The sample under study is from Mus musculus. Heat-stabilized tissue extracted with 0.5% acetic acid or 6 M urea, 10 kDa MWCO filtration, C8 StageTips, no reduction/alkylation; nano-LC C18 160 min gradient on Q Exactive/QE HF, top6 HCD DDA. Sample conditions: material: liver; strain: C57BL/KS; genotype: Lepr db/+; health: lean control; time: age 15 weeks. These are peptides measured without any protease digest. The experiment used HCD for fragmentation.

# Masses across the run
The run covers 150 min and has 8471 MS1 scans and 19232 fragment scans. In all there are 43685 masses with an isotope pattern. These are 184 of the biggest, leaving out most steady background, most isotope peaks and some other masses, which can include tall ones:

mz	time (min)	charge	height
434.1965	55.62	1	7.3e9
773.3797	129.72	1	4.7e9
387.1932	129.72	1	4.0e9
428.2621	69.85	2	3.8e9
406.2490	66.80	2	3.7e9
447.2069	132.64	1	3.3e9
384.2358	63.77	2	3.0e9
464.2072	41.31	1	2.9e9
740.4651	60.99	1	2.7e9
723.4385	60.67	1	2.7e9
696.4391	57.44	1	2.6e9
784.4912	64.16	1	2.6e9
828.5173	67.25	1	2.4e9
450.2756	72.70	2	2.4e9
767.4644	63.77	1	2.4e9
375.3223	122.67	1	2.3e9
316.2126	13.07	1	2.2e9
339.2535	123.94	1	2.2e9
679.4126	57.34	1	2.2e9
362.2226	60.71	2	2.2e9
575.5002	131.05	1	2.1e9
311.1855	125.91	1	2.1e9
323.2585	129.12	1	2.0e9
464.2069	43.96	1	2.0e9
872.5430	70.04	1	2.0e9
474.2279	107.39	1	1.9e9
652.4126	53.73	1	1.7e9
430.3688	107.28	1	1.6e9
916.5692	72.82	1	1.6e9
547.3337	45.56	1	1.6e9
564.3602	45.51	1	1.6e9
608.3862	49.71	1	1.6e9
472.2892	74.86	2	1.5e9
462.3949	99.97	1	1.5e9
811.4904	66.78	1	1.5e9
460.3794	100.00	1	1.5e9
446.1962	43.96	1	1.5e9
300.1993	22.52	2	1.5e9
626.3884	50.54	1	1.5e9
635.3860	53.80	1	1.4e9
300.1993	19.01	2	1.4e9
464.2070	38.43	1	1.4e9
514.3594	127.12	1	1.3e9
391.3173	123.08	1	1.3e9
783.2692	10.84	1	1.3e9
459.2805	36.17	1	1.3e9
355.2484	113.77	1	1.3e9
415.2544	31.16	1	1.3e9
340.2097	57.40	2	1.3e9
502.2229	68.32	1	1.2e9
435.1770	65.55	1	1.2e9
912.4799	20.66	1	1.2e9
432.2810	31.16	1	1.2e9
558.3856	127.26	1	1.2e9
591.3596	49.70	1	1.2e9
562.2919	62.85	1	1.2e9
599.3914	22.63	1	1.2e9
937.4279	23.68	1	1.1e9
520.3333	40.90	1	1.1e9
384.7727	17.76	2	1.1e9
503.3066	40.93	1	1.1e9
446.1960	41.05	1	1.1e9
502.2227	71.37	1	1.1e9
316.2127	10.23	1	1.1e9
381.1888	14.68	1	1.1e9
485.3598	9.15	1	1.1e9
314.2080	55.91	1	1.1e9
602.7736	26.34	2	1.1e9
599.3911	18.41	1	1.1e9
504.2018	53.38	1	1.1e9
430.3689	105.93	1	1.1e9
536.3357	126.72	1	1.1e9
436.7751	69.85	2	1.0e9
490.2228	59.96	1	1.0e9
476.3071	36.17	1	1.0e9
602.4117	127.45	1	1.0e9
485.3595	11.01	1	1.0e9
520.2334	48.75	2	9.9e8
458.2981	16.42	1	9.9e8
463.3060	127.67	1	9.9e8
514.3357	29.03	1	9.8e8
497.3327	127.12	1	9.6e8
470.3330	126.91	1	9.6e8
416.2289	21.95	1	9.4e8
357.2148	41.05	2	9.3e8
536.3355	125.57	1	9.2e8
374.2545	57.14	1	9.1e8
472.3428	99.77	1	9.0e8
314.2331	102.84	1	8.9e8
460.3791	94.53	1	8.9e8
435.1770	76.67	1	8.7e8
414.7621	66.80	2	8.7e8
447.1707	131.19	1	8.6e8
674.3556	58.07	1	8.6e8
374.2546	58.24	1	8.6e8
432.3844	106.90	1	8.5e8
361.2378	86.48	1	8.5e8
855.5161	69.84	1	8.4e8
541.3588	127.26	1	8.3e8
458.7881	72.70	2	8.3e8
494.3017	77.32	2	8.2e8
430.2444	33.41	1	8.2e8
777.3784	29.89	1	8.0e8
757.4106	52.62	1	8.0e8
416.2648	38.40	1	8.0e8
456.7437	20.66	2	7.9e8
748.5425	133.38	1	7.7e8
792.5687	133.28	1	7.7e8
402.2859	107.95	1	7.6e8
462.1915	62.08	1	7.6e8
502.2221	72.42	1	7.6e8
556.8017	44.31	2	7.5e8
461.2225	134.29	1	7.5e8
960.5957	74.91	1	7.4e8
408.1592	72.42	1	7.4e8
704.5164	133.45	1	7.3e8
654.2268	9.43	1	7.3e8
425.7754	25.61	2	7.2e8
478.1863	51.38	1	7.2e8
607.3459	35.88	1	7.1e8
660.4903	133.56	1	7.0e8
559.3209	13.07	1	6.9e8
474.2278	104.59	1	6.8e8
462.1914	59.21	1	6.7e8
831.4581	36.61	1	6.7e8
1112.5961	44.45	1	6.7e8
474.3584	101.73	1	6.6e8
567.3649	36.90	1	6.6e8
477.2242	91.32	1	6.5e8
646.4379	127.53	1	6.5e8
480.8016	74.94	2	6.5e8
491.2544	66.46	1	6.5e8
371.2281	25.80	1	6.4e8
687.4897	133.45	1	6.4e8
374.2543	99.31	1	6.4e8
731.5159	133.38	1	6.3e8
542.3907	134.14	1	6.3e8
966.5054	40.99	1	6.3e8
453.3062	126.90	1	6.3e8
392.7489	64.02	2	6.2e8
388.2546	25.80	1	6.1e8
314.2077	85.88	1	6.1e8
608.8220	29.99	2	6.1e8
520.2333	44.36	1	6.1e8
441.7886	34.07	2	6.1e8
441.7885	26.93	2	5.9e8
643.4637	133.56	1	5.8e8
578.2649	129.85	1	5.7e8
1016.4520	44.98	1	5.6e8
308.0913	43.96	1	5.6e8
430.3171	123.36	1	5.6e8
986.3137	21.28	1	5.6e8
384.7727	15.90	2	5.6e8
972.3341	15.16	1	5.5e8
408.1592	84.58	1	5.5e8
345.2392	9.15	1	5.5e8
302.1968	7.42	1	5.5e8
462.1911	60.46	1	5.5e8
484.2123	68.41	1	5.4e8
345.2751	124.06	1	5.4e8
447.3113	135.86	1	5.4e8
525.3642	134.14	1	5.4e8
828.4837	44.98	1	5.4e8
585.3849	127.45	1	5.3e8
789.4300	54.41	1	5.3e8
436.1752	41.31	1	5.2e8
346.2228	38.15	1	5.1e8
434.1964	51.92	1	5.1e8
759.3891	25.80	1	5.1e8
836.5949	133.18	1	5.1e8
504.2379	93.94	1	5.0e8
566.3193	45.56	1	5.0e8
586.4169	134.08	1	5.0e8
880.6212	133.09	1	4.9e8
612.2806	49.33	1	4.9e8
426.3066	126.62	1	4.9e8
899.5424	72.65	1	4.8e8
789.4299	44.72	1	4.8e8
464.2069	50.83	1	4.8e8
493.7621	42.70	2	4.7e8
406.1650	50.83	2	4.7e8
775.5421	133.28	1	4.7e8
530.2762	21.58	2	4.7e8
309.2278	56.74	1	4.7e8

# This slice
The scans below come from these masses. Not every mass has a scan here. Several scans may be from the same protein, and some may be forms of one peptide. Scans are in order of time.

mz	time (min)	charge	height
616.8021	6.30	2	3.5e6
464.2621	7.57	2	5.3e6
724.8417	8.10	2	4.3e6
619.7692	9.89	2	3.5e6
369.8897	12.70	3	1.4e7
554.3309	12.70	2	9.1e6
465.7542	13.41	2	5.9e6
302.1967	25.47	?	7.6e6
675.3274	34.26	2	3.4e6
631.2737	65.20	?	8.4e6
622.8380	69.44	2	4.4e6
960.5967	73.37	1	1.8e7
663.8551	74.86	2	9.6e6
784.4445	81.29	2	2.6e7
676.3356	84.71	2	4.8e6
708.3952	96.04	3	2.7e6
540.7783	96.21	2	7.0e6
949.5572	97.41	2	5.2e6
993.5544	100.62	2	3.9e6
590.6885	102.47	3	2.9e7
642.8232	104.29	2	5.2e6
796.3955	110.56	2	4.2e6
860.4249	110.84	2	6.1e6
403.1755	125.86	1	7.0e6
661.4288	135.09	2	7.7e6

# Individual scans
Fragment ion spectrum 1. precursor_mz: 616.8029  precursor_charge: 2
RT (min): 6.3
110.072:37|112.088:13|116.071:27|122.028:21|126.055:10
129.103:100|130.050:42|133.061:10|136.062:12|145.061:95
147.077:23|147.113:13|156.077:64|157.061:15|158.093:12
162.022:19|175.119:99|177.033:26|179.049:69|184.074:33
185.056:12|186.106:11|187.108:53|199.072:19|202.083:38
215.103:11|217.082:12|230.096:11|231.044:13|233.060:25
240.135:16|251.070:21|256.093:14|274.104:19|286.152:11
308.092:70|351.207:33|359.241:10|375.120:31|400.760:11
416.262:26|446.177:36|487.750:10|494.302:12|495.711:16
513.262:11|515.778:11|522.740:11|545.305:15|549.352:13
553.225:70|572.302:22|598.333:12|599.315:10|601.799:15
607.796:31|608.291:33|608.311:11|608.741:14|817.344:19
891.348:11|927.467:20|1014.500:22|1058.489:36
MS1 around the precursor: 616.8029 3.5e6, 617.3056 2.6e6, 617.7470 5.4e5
Ranked matches:
1) SNSGGEREIQR, probability 98%
Protein: 26S proteasome regulatory subunit 4 (Psmc1, P62192)
Fragment annotation: 112.09 (immonium R-NH3), 158.09 (y1-NH3), 175.12 (y1), 184.07 (b2-H2O), 185.06 (b2-NH3), 202.08 (b2), 286.15 (y2-NH3), 351.21 (y5++), 416.26 (y3), 545.31 (y4), 607.80 (precursor-H2O++), 608.29 (precursor-NH3++), 817.34 (b8), 927.47 (y8-NH3), 1014.50 (y9-NH3), 1058.49 (b10)

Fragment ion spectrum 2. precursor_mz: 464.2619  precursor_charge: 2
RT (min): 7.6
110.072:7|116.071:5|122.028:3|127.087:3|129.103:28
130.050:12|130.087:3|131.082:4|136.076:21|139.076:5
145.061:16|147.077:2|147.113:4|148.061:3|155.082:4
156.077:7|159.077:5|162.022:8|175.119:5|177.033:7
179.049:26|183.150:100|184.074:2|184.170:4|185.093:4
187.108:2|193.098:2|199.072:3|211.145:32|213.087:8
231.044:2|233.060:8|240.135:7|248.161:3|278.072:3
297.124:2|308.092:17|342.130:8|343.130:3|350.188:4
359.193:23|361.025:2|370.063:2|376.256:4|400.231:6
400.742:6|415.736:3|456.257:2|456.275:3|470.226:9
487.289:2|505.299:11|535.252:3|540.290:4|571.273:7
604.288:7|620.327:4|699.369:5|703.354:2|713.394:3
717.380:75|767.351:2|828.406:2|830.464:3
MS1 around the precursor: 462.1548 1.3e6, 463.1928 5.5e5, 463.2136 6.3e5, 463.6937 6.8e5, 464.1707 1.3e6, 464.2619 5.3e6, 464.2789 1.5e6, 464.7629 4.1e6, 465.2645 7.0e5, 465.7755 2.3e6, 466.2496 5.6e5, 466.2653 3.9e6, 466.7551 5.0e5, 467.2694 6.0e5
Ranked matches:
1) PLPDEKTK, probability 99%
Protein: 26S proteasome regulatory subunit 4 (Psmc1, P62192)
Fragment annotation: 129.10 (y1-H2O), 130.09 (y1-NH3), 147.11 (y1), 183.15 (a2), 185.09 (internal PD-CO), 211.15 (b2), 213.09 (internal PD), 248.16 (y2), 342.13 (internal PDE), 350.19 (y6-H2O++), 359.19 (y6++), 376.26 (y3), 415.74 (y7++), 470.23 (internal PDEK), 487.29 (y4-H2O), 505.30 (y4), 571.27 (internal PDEKT), 620.33 (y5), 699.37 (y6-H2O), 717.38 (y6), 830.46 (y7)

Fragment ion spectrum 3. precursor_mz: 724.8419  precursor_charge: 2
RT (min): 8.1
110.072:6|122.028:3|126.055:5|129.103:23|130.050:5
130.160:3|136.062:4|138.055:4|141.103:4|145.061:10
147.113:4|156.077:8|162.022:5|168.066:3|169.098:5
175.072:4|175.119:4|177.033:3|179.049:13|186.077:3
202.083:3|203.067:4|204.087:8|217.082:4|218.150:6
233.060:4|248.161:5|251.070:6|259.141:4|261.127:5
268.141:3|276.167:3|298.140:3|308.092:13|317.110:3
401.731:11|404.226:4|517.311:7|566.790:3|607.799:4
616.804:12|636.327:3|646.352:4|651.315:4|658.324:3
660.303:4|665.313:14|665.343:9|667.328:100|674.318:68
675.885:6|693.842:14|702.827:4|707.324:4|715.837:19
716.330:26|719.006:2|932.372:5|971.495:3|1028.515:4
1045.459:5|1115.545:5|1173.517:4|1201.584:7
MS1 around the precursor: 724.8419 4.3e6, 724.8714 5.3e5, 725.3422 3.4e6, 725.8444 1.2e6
Ranked matches:
1) DSNSGGEREIQRT, probability 99%
Protein: 26S proteasome regulatory subunit 4 (Psmc1, P62192)
Fragment annotation: 145.06 (internal SG), 175.07 (a2), 202.08 (internal SN), 203.07 (b2), 259.14 (y2-NH3), 276.17 (y2), 317.11 (b3), 401.73 (y6++), 404.23 (y3), 517.31 (y4), 566.79 (y10++), 646.35 (y5), 658.32 (y12-H2O++), 665.31 (b12++), 667.33 (y12++), 715.84 (precursor-H2O++), 716.33 (precursor-NH3++), 932.37 (b9), 971.50 (y8-NH3), 1028.52 (y9-NH3), 1045.46 (b10), 1115.55 (y10-NH3), 1173.52 (b11)

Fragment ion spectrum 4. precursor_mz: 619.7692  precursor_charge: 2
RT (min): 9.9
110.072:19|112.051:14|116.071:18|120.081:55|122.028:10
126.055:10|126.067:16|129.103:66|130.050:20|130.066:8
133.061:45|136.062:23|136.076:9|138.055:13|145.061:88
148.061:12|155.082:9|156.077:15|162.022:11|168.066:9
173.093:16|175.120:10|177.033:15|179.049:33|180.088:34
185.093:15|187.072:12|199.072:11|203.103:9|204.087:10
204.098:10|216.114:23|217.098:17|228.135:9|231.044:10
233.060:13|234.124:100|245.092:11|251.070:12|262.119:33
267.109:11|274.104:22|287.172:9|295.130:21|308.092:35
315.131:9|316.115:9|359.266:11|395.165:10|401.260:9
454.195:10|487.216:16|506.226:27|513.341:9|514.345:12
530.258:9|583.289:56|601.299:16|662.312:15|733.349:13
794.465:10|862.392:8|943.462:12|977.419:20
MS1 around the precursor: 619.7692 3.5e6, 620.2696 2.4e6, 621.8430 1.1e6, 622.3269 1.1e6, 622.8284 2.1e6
Ranked matches:
1) NFDEASKNEAN, probability 99%
Protein: Transcription factor BTF3 (Btf3, Q64152) (or a close relative)
Fragment annotation: 120.08 (immonium F), 133.06 (y1), 187.07 (y2-NH3), 204.10 (y2), 234.12 (a2), 245.09 (b2-NH3), 262.12 (b2), 287.17 (internal ASK), 315.13 (y3-H2O), 316.12 (y3-NH3), 662.31 (y6), 733.35 (y7), 862.39 (y8), 977.42 (y9)

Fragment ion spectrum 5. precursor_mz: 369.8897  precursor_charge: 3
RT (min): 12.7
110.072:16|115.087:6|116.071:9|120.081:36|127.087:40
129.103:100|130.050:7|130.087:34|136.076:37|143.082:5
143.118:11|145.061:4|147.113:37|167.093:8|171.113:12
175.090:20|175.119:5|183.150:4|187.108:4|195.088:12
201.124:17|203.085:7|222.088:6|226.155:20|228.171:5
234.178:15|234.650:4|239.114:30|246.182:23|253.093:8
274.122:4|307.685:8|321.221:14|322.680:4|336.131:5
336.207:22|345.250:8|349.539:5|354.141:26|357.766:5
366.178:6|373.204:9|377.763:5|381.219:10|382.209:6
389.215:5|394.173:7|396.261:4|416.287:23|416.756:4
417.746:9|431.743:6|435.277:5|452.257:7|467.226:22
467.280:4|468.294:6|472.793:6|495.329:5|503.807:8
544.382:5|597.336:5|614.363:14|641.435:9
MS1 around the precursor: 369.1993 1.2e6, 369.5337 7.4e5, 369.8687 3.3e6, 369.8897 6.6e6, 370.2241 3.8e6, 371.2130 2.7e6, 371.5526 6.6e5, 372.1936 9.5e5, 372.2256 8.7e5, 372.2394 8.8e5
Ranked matches:
1) THDLPKAVVK, probability 99%
Protein: Low affinity immunoglobulin gamma Fc region receptor II (Fcgr2, P08101)
Fragment annotation: 110.07 (immonium H), 129.10 (y1-H2O), 130.09 (y1-NH3), 147.11 (y1), 228.17 (y2-H2O), 239.11 (b2), 246.18 (y2), 321.22 (y6++), 336.13 (b3-H2O), 336.21 (y9+++), 345.25 (y3), 354.14 (b3), 366.18 (internal HDL), 373.20 (b7-H2O++), 377.76 (y7++), 382.21 (b7++), 396.26 (internal PKAV), 416.29 (y4), 431.74 (b8++), 435.28 (y8++), 467.23 (b4), 495.33 (internal PKAVV), 503.81 (y9++), 544.38 (y5), 641.44 (y6)

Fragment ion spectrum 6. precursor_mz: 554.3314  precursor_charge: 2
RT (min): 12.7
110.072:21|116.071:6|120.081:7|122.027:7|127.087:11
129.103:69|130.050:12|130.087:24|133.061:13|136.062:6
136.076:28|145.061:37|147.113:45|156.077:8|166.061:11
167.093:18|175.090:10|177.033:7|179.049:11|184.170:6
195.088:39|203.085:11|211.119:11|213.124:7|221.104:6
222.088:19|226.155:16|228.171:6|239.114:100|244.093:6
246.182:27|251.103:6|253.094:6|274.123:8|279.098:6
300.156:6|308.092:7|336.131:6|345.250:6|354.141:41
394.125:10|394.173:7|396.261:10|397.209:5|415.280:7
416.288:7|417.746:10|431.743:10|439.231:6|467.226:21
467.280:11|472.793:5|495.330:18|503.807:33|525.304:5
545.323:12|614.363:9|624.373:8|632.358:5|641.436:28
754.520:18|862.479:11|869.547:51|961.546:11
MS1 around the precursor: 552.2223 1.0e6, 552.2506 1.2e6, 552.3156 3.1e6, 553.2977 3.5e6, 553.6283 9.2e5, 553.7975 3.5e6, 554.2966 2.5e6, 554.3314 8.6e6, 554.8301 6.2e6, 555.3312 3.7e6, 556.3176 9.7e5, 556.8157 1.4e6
The same neutral mass as scan 5, in a different charge state and at about the same time. Shared peaks include scan 5's b4, b8++, y1, y2, y3, y4, y6 and y9++.
Ranked matches:
1) THDLPKAVVK, probability 99%
Protein: Low affinity immunoglobulin gamma Fc region receptor II (Fcgr2, P08101)
Fragment annotation: 110.07 (immonium H), 129.10 (y1-H2O), 130.09 (y1-NH3), 147.11 (y1), 211.12 (a2), 221.10 (b2-H2O), 226.16 (internal PK), 228.17 (y2-H2O), 239.11 (b2), 246.18 (y2), 253.09 (internal HD), 336.13 (b3-H2O), 345.25 (y3), 354.14 (b3), 396.26 (internal PKAV), 416.29 (y4), 431.74 (b8++), 439.23 (a4), 467.23 (b4), 495.33 (internal PKAVV), 503.81 (y9++), 545.32 (precursor-H2O++), 641.44 (y6), 754.52 (y7), 862.48 (b8), 869.55 (y8), 961.55 (b9)

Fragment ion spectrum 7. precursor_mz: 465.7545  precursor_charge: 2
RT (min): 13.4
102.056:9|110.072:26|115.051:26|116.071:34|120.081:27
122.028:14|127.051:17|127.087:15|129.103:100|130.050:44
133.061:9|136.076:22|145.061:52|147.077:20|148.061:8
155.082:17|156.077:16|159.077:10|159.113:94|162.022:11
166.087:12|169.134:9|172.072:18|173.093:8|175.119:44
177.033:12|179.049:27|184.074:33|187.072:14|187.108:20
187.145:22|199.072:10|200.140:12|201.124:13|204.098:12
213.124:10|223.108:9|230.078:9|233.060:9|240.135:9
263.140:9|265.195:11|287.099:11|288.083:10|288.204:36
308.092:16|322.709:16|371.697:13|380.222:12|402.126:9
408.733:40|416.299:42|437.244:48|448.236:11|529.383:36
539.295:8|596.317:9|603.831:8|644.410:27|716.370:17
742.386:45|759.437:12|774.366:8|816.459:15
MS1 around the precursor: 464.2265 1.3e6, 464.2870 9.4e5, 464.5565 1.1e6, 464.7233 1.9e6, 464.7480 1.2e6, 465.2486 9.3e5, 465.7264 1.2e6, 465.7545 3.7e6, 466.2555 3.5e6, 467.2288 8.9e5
Ranked matches:
1) GGGDDLKLR, probability 99%
Protein: Core-binding factor subunit beta (Cbfb, Q08024)
Fragment annotation: 115.05 (b2), 172.07 (b3), 175.12 (y1), 230.08 (internal GGD), 265.20 (y4++), 287.10 (b4), 288.08 (internal GDD), 288.20 (y2), 322.71 (y5++), 380.22 (y6++), 402.13 (b5), 408.73 (y7++), 416.30 (y3), 437.24 (y8++), 529.38 (y4), 644.41 (y5), 759.44 (y6), 816.46 (y7)

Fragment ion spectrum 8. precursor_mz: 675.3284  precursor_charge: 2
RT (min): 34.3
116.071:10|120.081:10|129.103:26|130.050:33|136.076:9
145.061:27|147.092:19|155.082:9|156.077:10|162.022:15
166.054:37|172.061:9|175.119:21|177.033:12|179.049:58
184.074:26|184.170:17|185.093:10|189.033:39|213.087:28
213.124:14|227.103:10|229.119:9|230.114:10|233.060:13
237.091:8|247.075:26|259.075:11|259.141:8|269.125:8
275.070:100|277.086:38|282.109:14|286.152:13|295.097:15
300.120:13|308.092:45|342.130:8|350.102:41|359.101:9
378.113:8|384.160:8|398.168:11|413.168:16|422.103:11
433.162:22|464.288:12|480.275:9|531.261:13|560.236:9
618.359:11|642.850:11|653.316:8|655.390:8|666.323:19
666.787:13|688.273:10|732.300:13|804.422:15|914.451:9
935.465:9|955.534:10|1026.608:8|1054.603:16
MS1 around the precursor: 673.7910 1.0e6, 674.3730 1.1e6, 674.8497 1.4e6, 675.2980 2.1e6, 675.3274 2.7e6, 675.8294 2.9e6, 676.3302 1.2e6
Ranked matches:
1) (ac)-SREMGELTQTR, probability 90%
Protein: 6-phosphofructo-2-kinase/fructose-2,6-bisphosphatase 1 (Pfkfb1, P70266)
Fragment annotation: 130.05 (b1), 175.12 (y1), 259.14 (y2-NH3), 269.13 (b2-NH3), 286.15 (b2), 398.17 (b3-NH3), 618.36 (y5), 666.32 (precursor-H2O++), 732.30 (b6), 804.42 (y7), 935.47 (y8)

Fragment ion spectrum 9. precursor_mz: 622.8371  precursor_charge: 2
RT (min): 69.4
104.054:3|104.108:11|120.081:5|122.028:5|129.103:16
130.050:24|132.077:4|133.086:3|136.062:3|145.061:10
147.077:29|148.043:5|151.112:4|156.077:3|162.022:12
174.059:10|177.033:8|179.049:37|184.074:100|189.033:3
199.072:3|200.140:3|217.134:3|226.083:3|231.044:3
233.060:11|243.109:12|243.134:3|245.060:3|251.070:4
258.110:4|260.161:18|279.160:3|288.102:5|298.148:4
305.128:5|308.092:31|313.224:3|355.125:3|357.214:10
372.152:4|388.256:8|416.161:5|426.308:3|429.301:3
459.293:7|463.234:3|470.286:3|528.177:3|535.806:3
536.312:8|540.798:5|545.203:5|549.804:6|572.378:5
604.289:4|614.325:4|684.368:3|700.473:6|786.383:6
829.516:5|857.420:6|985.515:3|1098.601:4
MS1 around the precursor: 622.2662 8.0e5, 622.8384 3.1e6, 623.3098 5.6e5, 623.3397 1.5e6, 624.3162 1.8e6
Ranked matches:
1) (ac)-MNQEKLAKLQ, probability 99%
Protein: Transcription factor BTF3 (Btf3, Q64152) (or a close relative)
Fragment annotation: 104.05 (immonium M), 130.05 (y1-NH3), 147.08 (y1), 174.06 (b1), 243.13 (y2-NH3), 260.16 (y2), 288.10 (b2), 313.22 (internal KLA), 372.15 (internal NQE), 388.26 (y3), 416.16 (b3), 426.31 (internal LAKL), 459.29 (y4), 470.29 (y8-H2O++), 528.18 (b4-NH3), 536.31 (y9++), 540.80 (b9-H2O++), 545.20 (b4), 549.80 (b9++), 572.38 (y5), 614.33 (precursor-NH3++), 700.47 (y6), 786.38 (b6), 829.52 (y7), 857.42 (b7), 985.52 (b8), 1098.60 (b9)

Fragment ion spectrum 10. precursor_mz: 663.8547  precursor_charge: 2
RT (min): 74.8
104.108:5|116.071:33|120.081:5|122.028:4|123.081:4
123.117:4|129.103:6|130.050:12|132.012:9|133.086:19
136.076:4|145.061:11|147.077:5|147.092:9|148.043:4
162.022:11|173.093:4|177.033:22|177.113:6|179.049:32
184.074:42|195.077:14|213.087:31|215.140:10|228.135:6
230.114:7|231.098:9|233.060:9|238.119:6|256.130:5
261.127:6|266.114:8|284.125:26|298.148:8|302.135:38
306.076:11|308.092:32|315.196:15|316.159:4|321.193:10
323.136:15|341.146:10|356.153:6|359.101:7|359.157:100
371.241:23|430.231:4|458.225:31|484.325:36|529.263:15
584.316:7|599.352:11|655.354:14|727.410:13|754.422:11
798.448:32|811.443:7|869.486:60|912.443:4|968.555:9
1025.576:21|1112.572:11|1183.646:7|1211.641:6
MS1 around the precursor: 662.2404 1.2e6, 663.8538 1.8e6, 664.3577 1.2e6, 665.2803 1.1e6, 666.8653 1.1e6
Ranked matches:
1) (ac)-STAGVAAQDIRVP, probability 99%
Protein: ERBB receptor feedback inhibitor 1 (Errfi1, Q99JZ7)
Fragment annotation: 116.07 (y1), 130.05 (b1), 173.09 (internal TA), 213.09 (b2-H2O), 215.14 (y2), 228.14 (internal AGV), 230.11 (internal TAG), 231.10 (b2), 284.13 (b3-H2O), 302.14 (b3), 341.15 (b4-H2O), 359.16 (b4), 371.24 (y3), 430.23 (a5), 458.23 (b5), 484.33 (y4), 529.26 (b6), 599.35 (y5), 727.41 (y6), 798.45 (y7), 869.49 (y8), 968.56 (y9), 1025.58 (y10), 1112.57 (b11), 1183.65 (a12), 1211.64 (b12)

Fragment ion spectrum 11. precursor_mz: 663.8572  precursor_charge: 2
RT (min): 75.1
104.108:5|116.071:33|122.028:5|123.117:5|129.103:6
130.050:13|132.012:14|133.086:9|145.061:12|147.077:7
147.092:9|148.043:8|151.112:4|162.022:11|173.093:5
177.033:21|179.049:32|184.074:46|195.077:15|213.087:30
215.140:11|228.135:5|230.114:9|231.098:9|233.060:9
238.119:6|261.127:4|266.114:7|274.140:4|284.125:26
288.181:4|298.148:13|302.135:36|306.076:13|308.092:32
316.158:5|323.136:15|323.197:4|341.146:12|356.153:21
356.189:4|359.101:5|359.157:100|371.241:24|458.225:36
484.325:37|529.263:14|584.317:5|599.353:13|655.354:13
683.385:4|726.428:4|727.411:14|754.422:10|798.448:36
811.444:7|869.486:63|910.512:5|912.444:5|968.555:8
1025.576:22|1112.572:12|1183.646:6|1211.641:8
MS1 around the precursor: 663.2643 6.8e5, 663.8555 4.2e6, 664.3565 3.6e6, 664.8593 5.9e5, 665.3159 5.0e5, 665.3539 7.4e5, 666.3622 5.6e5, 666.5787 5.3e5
The same precursor as scan 10 and at about the same time. Recurring here: that scan's y3, y4, y5, y6, y7, y8, y9 and y10.
Ranked matches:
1) (ac)-STAGVAAQDIRVP, probability 99%
Protein: ERBB receptor feedback inhibitor 1 (Errfi1, Q99JZ7)
Fragment annotation: 116.07 (y1), 130.05 (b1), 173.09 (internal TA), 213.09 (b2-H2O), 215.14 (y2), 228.14 (internal AGV), 230.11 (internal TAG), 231.10 (b2), 274.14 (a3), 284.13 (b3-H2O), 302.14 (b3), 341.15 (b4-H2O), 359.16 (b4), 371.24 (y3), 458.23 (b5), 484.33 (y4), 529.26 (b6), 599.35 (y5), 727.41 (y6), 798.45 (y7), 869.49 (y8), 968.56 (y9), 1025.58 (y10), 1112.57 (b11), 1183.65 (a12), 1211.64 (b12)

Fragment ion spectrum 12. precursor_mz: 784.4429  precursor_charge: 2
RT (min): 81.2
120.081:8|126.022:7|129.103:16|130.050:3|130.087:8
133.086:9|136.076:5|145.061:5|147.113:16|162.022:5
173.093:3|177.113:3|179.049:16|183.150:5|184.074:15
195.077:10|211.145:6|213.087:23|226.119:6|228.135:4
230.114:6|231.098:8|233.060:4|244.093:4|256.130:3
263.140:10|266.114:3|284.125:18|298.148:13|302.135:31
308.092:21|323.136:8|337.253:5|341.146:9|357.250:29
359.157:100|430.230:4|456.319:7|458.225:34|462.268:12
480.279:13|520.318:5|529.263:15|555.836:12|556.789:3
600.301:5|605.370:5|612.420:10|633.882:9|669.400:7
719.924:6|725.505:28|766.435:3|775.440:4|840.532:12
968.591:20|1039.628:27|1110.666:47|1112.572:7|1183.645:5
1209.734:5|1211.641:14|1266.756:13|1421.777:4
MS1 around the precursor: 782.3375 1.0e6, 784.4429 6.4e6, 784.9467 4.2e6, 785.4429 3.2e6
Against scan 11, this peptide measures about 241.17 Da heavier. Recurring here: that scan's b1, b2, b3, b4, b5, b6, b11 and b12. Shifted by that mass: scan 11's y1 to 357.25 (y3 here), y2 to 456.32 (y4 here), y3 to 612.42 (y5 here), y4 to 725.51 (y6 here), y5 to 840.53 (y7 here).
Ranked matches:
1) (ac)-STAGVAAQDIRVPLK, probability 99%
Protein: ERBB receptor feedback inhibitor 1 (Errfi1, Q99JZ7)
Fragment annotation: 129.10 (y1-H2O), 130.05 (b1), 130.09 (y1-NH3), 147.11 (y1), 173.09 (internal TA), 183.15 (internal PL-CO), 211.15 (internal PL), 213.09 (b2-H2O), 228.14 (internal AGV), 230.11 (internal TAG), 231.10 (b2), 244.09 (internal QD), 284.13 (b3-H2O), 302.14 (b3), 341.15 (b4-H2O), 357.25 (y3), 359.16 (b4), 430.23 (a5), 456.32 (y4), 458.23 (b5), 520.32 (y9++), 529.26 (b6), 555.84 (y10++), 556.79 (b11++), 600.30 (b7), 605.37 (y11++), 612.42 (y5), 633.88 (y12++), 669.40 (y13++), 719.92 (y14++), 725.51 (y6), 775.44 (precursor-H2O++), 840.53 (y7), 968.59 (y8), 1039.63 (y9), 1110.67 (y10), 1112.57 (b11), 1183.65 (a12), 1209.73 (y11), 1211.64 (b12), 1266.76 (y12), 1421.78 (b14)

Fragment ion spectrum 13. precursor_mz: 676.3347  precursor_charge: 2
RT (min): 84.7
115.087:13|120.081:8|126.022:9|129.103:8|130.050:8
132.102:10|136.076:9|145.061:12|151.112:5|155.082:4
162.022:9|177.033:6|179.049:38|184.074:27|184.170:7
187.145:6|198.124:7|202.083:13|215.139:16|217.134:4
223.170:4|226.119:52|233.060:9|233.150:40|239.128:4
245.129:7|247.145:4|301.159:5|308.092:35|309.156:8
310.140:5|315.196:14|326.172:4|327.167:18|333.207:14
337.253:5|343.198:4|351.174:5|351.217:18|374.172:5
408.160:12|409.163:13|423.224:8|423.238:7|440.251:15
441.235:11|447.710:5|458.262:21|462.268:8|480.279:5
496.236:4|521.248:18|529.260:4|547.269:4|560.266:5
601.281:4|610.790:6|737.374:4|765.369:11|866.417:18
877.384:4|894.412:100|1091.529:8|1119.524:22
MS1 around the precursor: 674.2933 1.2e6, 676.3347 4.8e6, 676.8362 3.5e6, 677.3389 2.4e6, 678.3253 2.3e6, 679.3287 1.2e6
Ranked matches:
1) SNYRPFEPQTL, probability 98%
Protein: Selenide, water dikinase 2 (Sephs2, P97364)
Fragment annotation: 120.08 (immonium F), 132.10 (y1), 136.08 (immonium Y), 184.07 (b2-H2O), 198.12 (internal PQ-CO), 202.08 (b2), 215.14 (y2-H2O), 217.13 (internal PF-CO), 226.12 (internal PQ), 233.15 (y2), 245.13 (internal PF), 309.16 (internal PQT-H2O), 327.17 (internal PQT), 343.20 (y3-H2O), 374.17 (internal PFE), 440.25 (y4-H2O), 441.24 (y4-NH3), 447.71 (b7++), 458.26 (y4), 496.24 (b8++), 521.25 (b4), 560.27 (b9++), 610.79 (b10++), 737.37 (a6), 765.37 (b6), 866.42 (a7), 877.38 (b7-NH3), 894.41 (b7), 1091.53 (a9), 1119.52 (b9)

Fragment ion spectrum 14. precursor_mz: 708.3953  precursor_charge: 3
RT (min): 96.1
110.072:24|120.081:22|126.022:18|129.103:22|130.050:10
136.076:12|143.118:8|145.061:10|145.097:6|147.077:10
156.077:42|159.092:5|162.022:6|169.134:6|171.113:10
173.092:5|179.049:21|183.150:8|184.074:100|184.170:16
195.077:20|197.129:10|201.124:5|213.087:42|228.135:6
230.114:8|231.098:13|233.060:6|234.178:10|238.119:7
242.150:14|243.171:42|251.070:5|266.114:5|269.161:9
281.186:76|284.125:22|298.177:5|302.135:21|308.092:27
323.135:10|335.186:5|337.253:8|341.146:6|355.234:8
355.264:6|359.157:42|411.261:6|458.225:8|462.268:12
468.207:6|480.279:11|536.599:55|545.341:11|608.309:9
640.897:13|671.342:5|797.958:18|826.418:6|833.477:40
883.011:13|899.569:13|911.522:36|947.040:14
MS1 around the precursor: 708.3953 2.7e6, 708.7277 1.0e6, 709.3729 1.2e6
Compared with scan 12, this peptide measures about 555.29 Da heavier. Recurring here: that scan's b1, b2, b3, b4 and b5. Moved by the same mass, divided by the ion's charge: scan 12's y9++ to 797.96 (y14++ here), y10++ to 833.48 (y15++ here), y11++ to 883.01 (y16++ here), y12++ to 911.52 (y17++ here), y13++ to 947.04 (y18++ here).
Ranked matches:
1) (ac)-STAGVAAQDIRVPLKTGFLH, probability 90%
Protein: ERBB receptor feedback inhibitor 1 (Errfi1, Q99JZ7)
Fragment annotation: 110.07 (immonium H), 120.08 (immonium F), 130.05 (b1), 156.08 (y1), 213.09 (b2-H2O), 228.14 (internal AGV), 230.11 (internal TAG), 231.10 (b2), 242.15 (internal VAA), 269.16 (y2), 284.13 (b3-H2O), 302.14 (b3), 341.15 (b4-H2O), 359.16 (b4), 458.23 (b5), 640.90 (y11++), 797.96 (y14++), 833.48 (y15++), 883.01 (y16++), 911.52 (y17++), 947.04 (y18++)

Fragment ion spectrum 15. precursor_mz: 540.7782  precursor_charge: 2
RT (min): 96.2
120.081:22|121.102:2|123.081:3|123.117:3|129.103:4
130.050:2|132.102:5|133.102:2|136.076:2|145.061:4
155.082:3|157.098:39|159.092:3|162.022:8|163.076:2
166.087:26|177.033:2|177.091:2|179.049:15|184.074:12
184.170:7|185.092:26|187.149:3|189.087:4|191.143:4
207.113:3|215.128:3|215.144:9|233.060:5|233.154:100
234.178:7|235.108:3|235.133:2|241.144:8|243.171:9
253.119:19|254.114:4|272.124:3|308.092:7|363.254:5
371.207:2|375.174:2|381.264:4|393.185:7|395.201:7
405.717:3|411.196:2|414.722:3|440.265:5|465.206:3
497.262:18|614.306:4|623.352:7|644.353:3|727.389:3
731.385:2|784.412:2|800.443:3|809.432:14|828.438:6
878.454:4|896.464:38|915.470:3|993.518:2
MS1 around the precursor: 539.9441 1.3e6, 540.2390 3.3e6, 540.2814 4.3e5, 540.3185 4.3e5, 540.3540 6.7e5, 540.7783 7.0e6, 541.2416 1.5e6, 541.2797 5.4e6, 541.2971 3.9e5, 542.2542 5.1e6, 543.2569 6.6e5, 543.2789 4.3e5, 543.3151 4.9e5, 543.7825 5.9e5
Ranked matches:
1) SPSWRLTSF, probability 99%
Protein: Selenide, water dikinase 2 (Sephs2, P97364)
Fragment annotation: 120.08 (immonium F), 157.10 (a2), 159.09 (immonium W), 166.09 (y1), 185.09 (b2), 189.09 (internal TS), 235.11 (y2-H2O), 253.12 (y2), 254.11 (b3-H2O), 272.12 (b3), 405.72 (b7-H2O++), 414.72 (b7++), 497.26 (y8++), 614.31 (b5), 623.35 (y5), 727.39 (b6), 800.44 (a7), 809.43 (y6), 828.44 (b7), 878.45 (y7-H2O), 896.46 (y7), 915.47 (b8), 993.52 (y8)

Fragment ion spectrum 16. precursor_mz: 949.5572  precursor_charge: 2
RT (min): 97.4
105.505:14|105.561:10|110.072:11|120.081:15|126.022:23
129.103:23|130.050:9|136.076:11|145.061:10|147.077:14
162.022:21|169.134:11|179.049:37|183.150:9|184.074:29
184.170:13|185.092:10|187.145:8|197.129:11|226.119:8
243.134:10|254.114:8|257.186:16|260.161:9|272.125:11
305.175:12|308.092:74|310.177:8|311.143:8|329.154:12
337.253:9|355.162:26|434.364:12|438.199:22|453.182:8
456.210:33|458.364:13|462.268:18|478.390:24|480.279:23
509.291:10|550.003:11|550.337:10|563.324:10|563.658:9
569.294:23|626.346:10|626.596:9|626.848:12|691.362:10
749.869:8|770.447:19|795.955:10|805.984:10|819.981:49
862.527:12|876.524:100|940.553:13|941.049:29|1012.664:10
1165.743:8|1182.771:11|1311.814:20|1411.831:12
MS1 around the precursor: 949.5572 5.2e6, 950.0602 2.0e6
Ranked matches:
1) (ac)-AGTTTIEAVKRKIQVLQ, probability 99%
Protein: Tropomyosin 3, related sequence 7 (Tpm3-rs7, D3Z2H9)
Fragment annotation: 130.05 (y1-NH3), 147.08 (y1), 243.13 (y2-NH3), 254.11 (b3-H2O), 260.16 (y2), 272.13 (b3), 355.16 (b4-H2O), 456.21 (b5-H2O), 569.29 (b6-H2O), 770.45 (b14++), 819.98 (b15++), 876.52 (b16++), 940.55 (precursor-H2O++), 941.05 (precursor-NH3++), 1012.66 (y8), 1165.74 (y10-NH3), 1182.77 (y10), 1311.81 (y11), 1411.83 (b13)

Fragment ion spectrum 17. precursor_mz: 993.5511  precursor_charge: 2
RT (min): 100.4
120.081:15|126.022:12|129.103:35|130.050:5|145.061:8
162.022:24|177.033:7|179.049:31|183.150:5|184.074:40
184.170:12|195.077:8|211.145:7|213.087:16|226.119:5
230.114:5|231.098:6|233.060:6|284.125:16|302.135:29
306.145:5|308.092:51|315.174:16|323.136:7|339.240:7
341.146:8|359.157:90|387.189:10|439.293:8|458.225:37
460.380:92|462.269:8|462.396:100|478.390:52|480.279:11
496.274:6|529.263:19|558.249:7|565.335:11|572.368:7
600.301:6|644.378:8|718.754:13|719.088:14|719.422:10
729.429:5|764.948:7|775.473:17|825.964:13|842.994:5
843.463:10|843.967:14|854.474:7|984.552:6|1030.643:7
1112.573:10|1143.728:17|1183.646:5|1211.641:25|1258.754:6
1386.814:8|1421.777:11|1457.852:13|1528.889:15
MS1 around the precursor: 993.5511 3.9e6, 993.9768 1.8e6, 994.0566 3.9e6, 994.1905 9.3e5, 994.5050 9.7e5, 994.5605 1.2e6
Against scan 14, the neutral mass is about 137.08 Da lighter. Recurring here: that scan's b1, b2, b3, b4 and b5. Moved by the same mass, divided by the ion's charge: scan 14's y11++ to 572.37 (y10++ here), y14++ to 729.43 (y13++ here), y15++ to 764.95 (y14++ here), y17++ to 842.99 (y16++ here).
Ranked matches:
1) (ac)-STAGVAAQDIRVPLKTGFL, probability 90%
Protein: ERBB receptor feedback inhibitor 1 (Errfi1, Q99JZ7)
Fragment annotation: 120.08 (immonium F), 130.05 (b1), 213.09 (b2-H2O), 230.11 (internal TAG), 231.10 (b2), 284.13 (b3-H2O), 302.14 (b3), 306.15 (internal TGF), 339.24 (internal PLK), 341.15 (b4-H2O), 359.16 (b4), 458.23 (b5), 529.26 (b6), 565.34 (y5), 572.37 (y10++), 600.30 (b7), 644.38 (internal PLKTGF), 729.43 (y13++), 764.95 (y14++), 775.47 (y7), 825.96 (b16++), 842.99 (y16++), 854.47 (b17++), 984.55 (precursor-H2O++), 1030.64 (y9), 1112.57 (b11), 1143.73 (y10), 1183.65 (a12), 1211.64 (b12), 1258.75 (y11), 1386.81 (y12), 1421.78 (b14), 1457.85 (y13), 1528.89 (y14)

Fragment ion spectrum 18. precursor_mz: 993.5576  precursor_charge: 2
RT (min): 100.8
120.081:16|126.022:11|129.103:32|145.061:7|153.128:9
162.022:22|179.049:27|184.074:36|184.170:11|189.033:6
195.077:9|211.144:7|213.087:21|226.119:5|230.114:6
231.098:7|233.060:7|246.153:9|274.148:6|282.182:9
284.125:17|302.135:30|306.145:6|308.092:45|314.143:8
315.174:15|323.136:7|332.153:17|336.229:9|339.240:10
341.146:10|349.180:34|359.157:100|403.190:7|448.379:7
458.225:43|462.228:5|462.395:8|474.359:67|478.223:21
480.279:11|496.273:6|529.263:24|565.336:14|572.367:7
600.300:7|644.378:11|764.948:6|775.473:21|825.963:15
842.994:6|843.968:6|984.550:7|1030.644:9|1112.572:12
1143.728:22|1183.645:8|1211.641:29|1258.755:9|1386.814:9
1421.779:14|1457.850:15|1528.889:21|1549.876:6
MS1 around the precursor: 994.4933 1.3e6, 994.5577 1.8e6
Same precursor as scan 17 and at about the same time. The peaks in common include scan 17's y10, y10++, y11, y12, y13, y14, y14++ and y16++.
Ranked matches:
1) (ac)-STAGVAAQDIRVPLKTGFL, probability 99%
Protein: ERBB receptor feedback inhibitor 1 (Errfi1, Q99JZ7)
Fragment annotation: 120.08 (immonium F), 211.14 (internal PL), 213.09 (b2-H2O), 230.11 (internal TAG), 231.10 (b2), 284.13 (b3-H2O), 302.14 (b3), 306.15 (internal TGF), 339.24 (internal PLK), 341.15 (b4-H2O), 359.16 (b4), 458.23 (b5), 529.26 (b6), 565.34 (y5), 572.37 (y10++), 600.30 (b7), 644.38 (internal PLKTGF), 764.95 (y14++), 775.47 (y7), 825.96 (b16++), 842.99 (y16++), 984.55 (precursor-H2O++), 1030.64 (y9), 1112.57 (b11), 1143.73 (y10), 1183.65 (a12), 1211.64 (b12), 1258.76 (y11), 1386.81 (y12), 1421.78 (b14), 1457.85 (y13), 1528.89 (y14), 1549.88 (b15)

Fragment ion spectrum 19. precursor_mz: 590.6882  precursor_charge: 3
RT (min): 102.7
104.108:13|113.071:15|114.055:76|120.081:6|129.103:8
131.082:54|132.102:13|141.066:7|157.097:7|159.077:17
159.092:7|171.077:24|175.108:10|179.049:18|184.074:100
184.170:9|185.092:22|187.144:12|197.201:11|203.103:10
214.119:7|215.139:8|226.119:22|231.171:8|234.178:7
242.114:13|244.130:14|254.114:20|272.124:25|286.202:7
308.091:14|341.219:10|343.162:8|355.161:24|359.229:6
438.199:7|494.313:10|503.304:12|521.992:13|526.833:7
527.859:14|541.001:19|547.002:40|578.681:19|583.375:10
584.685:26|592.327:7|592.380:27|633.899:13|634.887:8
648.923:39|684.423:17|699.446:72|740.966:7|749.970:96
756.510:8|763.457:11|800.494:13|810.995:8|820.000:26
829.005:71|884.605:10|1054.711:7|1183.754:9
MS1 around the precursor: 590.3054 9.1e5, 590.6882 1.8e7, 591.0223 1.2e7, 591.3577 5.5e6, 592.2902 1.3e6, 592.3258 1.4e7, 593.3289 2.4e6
Relative to scan 16, the neutral mass is about 128.06 Da lighter. Recurring here: scan 16's b3. Shifted by that mass: that scan's y2 to 132.10 (y1 here), y8 to 884.61 (y7 here), y10 to 1054.71 (y9 here), y11 to 1183.75 (y10 here).
Ranked matches:
1) (ac)-AGTTTIEAVKRKIQVL, probability 99%
Protein: Tropomyosin 3, related sequence 7 (Tpm3-rs7, D3Z2H9)
Fragment annotation: 114.06 (b1), 131.08 (internal GT-CO), 132.10 (y1), 141.07 (internal GT-H2O), 159.08 (internal GT), 171.08 (b2), 175.11 (internal TT-CO), 185.09 (internal TT-H2O), 187.14 (internal TI-CO), 203.10 (internal TT), 215.14 (internal TI), 231.17 (y2), 244.13 (a3), 254.11 (b3-H2O), 272.12 (b3), 341.22 (y3-H2O), 355.16 (b4-H2O), 359.23 (y3), 527.86 (y9++), 584.69 (precursor-H2O+++), 592.38 (y10++), 648.92 (y11++), 699.45 (y12++), 740.97 (y13-H2O++), 749.97 (y13++), 756.51 (y6), 800.49 (y14++), 820.00 (y15-H2O++), 829.01 (y15++), 884.61 (y7), 1054.71 (y9), 1183.75 (y10)

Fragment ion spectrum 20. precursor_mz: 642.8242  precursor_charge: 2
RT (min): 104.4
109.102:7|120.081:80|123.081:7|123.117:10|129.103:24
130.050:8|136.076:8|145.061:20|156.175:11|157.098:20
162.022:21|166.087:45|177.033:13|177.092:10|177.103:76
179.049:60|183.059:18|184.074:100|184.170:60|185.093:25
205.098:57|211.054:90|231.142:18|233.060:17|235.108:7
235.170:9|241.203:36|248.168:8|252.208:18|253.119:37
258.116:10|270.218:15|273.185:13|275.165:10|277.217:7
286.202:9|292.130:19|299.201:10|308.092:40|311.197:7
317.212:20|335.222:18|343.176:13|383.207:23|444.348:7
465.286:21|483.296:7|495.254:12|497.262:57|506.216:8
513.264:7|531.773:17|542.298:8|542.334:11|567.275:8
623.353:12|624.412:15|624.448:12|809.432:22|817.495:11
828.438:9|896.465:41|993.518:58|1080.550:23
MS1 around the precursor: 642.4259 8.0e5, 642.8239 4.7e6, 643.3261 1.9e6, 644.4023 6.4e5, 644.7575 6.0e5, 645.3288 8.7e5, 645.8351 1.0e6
Compared with scan 15, the neutral mass is about 204.09 Da heavier. The peaks in common include scan 15's y1, y2, y5, y6, y7, y8 and y8++.
Ranked matches:
1) GFSPSWRLTSF, probability 99%
Protein: Selenide, water dikinase 2 (Sephs2, P97364)
Fragment annotation: 120.08 (immonium F), 166.09 (y1), 177.10 (a2), 205.10 (b2), 235.11 (y2-H2O), 253.12 (y2), 292.13 (b3), 497.26 (y8++), 531.77 (y9-H2O++), 623.35 (y5), 809.43 (y6), 896.47 (y7), 993.52 (y8), 1080.55 (y9)

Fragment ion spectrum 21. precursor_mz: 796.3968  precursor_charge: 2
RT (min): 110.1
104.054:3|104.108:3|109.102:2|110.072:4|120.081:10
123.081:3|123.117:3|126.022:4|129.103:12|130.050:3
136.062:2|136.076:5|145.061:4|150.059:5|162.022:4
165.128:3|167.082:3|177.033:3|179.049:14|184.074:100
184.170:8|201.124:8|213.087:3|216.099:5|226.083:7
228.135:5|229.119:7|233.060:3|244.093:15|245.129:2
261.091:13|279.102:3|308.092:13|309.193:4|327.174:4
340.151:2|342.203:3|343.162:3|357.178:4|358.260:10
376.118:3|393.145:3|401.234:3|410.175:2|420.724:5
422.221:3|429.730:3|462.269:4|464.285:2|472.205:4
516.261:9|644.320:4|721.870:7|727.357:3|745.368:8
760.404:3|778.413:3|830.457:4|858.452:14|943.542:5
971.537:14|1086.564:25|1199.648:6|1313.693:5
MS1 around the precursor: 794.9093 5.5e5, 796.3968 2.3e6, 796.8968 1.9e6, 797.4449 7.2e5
Ranked matches:
1) RMLDQTLLDLNEM, probability 99%
Protein: Tropomyosin 3, related sequence 7 (Tpm3-rs7, D3Z2H9)
Fragment annotation: 104.05 (immonium M), 150.06 (y1), 261.09 (y2-H2O), 279.10 (y2), 342.20 (internal LLD), 343.16 (internal DLN), 357.18 (internal LDQ), 376.12 (y3-NH3), 393.15 (y3), 401.23 (b3), 420.72 (b7-H2O++), 429.73 (b7++), 472.21 (internal DLNE), 516.26 (b4), 644.32 (b5), 721.87 (b12++), 727.36 (b6-H2O), 745.37 (b6), 830.46 (a7), 858.45 (b7), 943.54 (a8), 971.54 (b8), 1086.56 (b9), 1199.65 (b10), 1313.69 (b11)

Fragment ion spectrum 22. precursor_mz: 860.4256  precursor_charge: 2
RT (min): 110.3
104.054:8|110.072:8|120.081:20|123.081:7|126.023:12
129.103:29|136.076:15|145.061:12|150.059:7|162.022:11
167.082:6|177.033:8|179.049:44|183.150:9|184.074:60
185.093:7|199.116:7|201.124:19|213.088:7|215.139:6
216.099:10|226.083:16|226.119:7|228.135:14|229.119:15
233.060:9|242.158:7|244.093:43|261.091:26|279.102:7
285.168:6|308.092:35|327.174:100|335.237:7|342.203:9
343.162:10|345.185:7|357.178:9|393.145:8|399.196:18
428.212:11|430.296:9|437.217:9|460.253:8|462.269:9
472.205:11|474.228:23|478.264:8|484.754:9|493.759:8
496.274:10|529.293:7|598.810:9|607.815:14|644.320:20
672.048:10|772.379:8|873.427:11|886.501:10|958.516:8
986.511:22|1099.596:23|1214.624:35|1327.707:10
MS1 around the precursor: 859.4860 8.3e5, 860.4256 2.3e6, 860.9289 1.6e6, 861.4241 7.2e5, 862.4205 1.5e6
Compared with scan 21, the neutral mass is about 128.06 Da heavier. Shared peaks include that scan's y1, y2 and y3. Shifted by that mass: that scan's b3 to 529.29 (b4 here), b4 to 644.32 (b5 here), b5 to 772.38 (b6 here), b6 to 873.43 (b7 here), b7 to 986.51 (b8 here).
Ranked matches:
1) QRMLDQTLLDLNEM, probability 95%
Protein: Tropomyosin 3, related sequence 7 (Tpm3-rs7, D3Z2H9)
Fragment annotation: 104.05 (immonium M), 150.06 (y1), 261.09 (y2-H2O), 279.10 (y2), 285.17 (b2), 342.20 (internal LLD), 343.16 (internal DLN), 357.18 (internal LDQ), 393.15 (y3), 428.21 (b7-H2O++), 437.22 (b7++), 472.21 (internal DLNE), 484.75 (b8-H2O++), 493.76 (b8++), 529.29 (b4), 598.81 (b10-H2O++), 607.82 (b10++), 644.32 (b5), 772.38 (b6), 873.43 (b7), 958.52 (a8), 986.51 (b8), 1099.60 (b9), 1214.62 (b10), 1327.71 (b11)

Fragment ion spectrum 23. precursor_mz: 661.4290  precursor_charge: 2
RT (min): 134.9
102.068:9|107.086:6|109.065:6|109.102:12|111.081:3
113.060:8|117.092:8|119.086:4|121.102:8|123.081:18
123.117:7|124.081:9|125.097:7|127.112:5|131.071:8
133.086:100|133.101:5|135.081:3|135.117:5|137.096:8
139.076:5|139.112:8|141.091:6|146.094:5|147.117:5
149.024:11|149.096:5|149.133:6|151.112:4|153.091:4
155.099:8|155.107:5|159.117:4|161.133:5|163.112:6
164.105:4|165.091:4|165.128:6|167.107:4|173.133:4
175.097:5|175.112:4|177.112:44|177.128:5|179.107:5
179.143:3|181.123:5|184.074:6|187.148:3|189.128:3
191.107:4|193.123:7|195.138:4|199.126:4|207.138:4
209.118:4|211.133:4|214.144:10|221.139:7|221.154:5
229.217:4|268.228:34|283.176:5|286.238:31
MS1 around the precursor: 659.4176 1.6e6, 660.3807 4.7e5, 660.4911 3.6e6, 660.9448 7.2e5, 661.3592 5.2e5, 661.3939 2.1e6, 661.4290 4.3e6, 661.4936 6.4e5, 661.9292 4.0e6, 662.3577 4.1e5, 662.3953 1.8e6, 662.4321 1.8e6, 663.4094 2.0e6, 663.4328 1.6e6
Ranked matches: not identified

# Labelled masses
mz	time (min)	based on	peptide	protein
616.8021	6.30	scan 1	SNSGGEREIQR	Psmc1
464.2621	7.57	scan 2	PLPDEKTK	Psmc1
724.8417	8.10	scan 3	DSNSGGEREIQRT	Psmc1
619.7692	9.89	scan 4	NFDEASKNEAN	Btf3 (or a close relative)
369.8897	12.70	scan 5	THDLPKAVVK	Fcgr2
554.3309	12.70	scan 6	THDLPKAVVK	Fcgr2
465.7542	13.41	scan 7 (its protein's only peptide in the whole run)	GGGDDLKLR	Cbfb (rests on one peptide)
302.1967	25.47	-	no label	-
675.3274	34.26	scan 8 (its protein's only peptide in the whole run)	(ac)-SREMGELTQTR	Pfkfb1 (rests on one peptide)
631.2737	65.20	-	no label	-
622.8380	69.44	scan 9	(ac)-MNQEKLAKLQ	Btf3 (or a close relative)
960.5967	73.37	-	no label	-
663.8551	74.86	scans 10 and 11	(ac)-STAGVAAQDIRVP	Errfi1
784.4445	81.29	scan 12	(ac)-STAGVAAQDIRVPLK	Errfi1
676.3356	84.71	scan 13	SNYRPFEPQTL	Sephs2
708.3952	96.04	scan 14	(ac)-STAGVAAQDIRVPLKTGFLH	Errfi1
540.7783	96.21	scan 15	SPSWRLTSF	Sephs2
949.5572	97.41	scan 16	(ac)-AGTTTIEAVKRKIQVLQ	Tpm3-rs7
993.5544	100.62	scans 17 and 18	(ac)-STAGVAAQDIRVPLKTGFL	Errfi1
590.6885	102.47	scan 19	(ac)-AGTTTIEAVKRKIQVL	Tpm3-rs7
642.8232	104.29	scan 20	GFSPSWRLTSF	Sephs2
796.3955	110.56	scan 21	RMLDQTLLDLNEM	Tpm3-rs7
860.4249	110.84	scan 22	QRMLDQTLLDLNEM	Tpm3-rs7
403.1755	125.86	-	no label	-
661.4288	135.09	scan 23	no label	-

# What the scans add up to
- Scans 1, 2 and 3: 3 peptides of 26S proteasome regulatory subunit 4 (Psmc1, P62192). These scans cover residues 296-308 and 354-361 of its 440 residues.
- Scans 4 and 9: 2 peptides of Transcription factor BTF3 (Btf3, Q64152). These scans cover residues 48-57 and 194-204 of its 204 residues. Each could also come from a close relative.
- Scans 10, 11, 12, 14, 17 and 18: 4 peptides of ERBB receptor feedback inhibitor 1 (Errfi1, Q99JZ7). These scans cover residues 2-21 of its 461 residues.
- Scans 13, 15 and 20: 3 peptides of Selenide, water dikinase 2 (Sephs2, P97364). These scans cover residues 36-57 of its 452 residues.
- Scans 16, 19, 21 and 22: 4 peptides of Tropomyosin 3, related sequence 7 (Tpm3-rs7, D3Z2H9). These scans cover residues 2-18 and 235-248 of its 248 residues.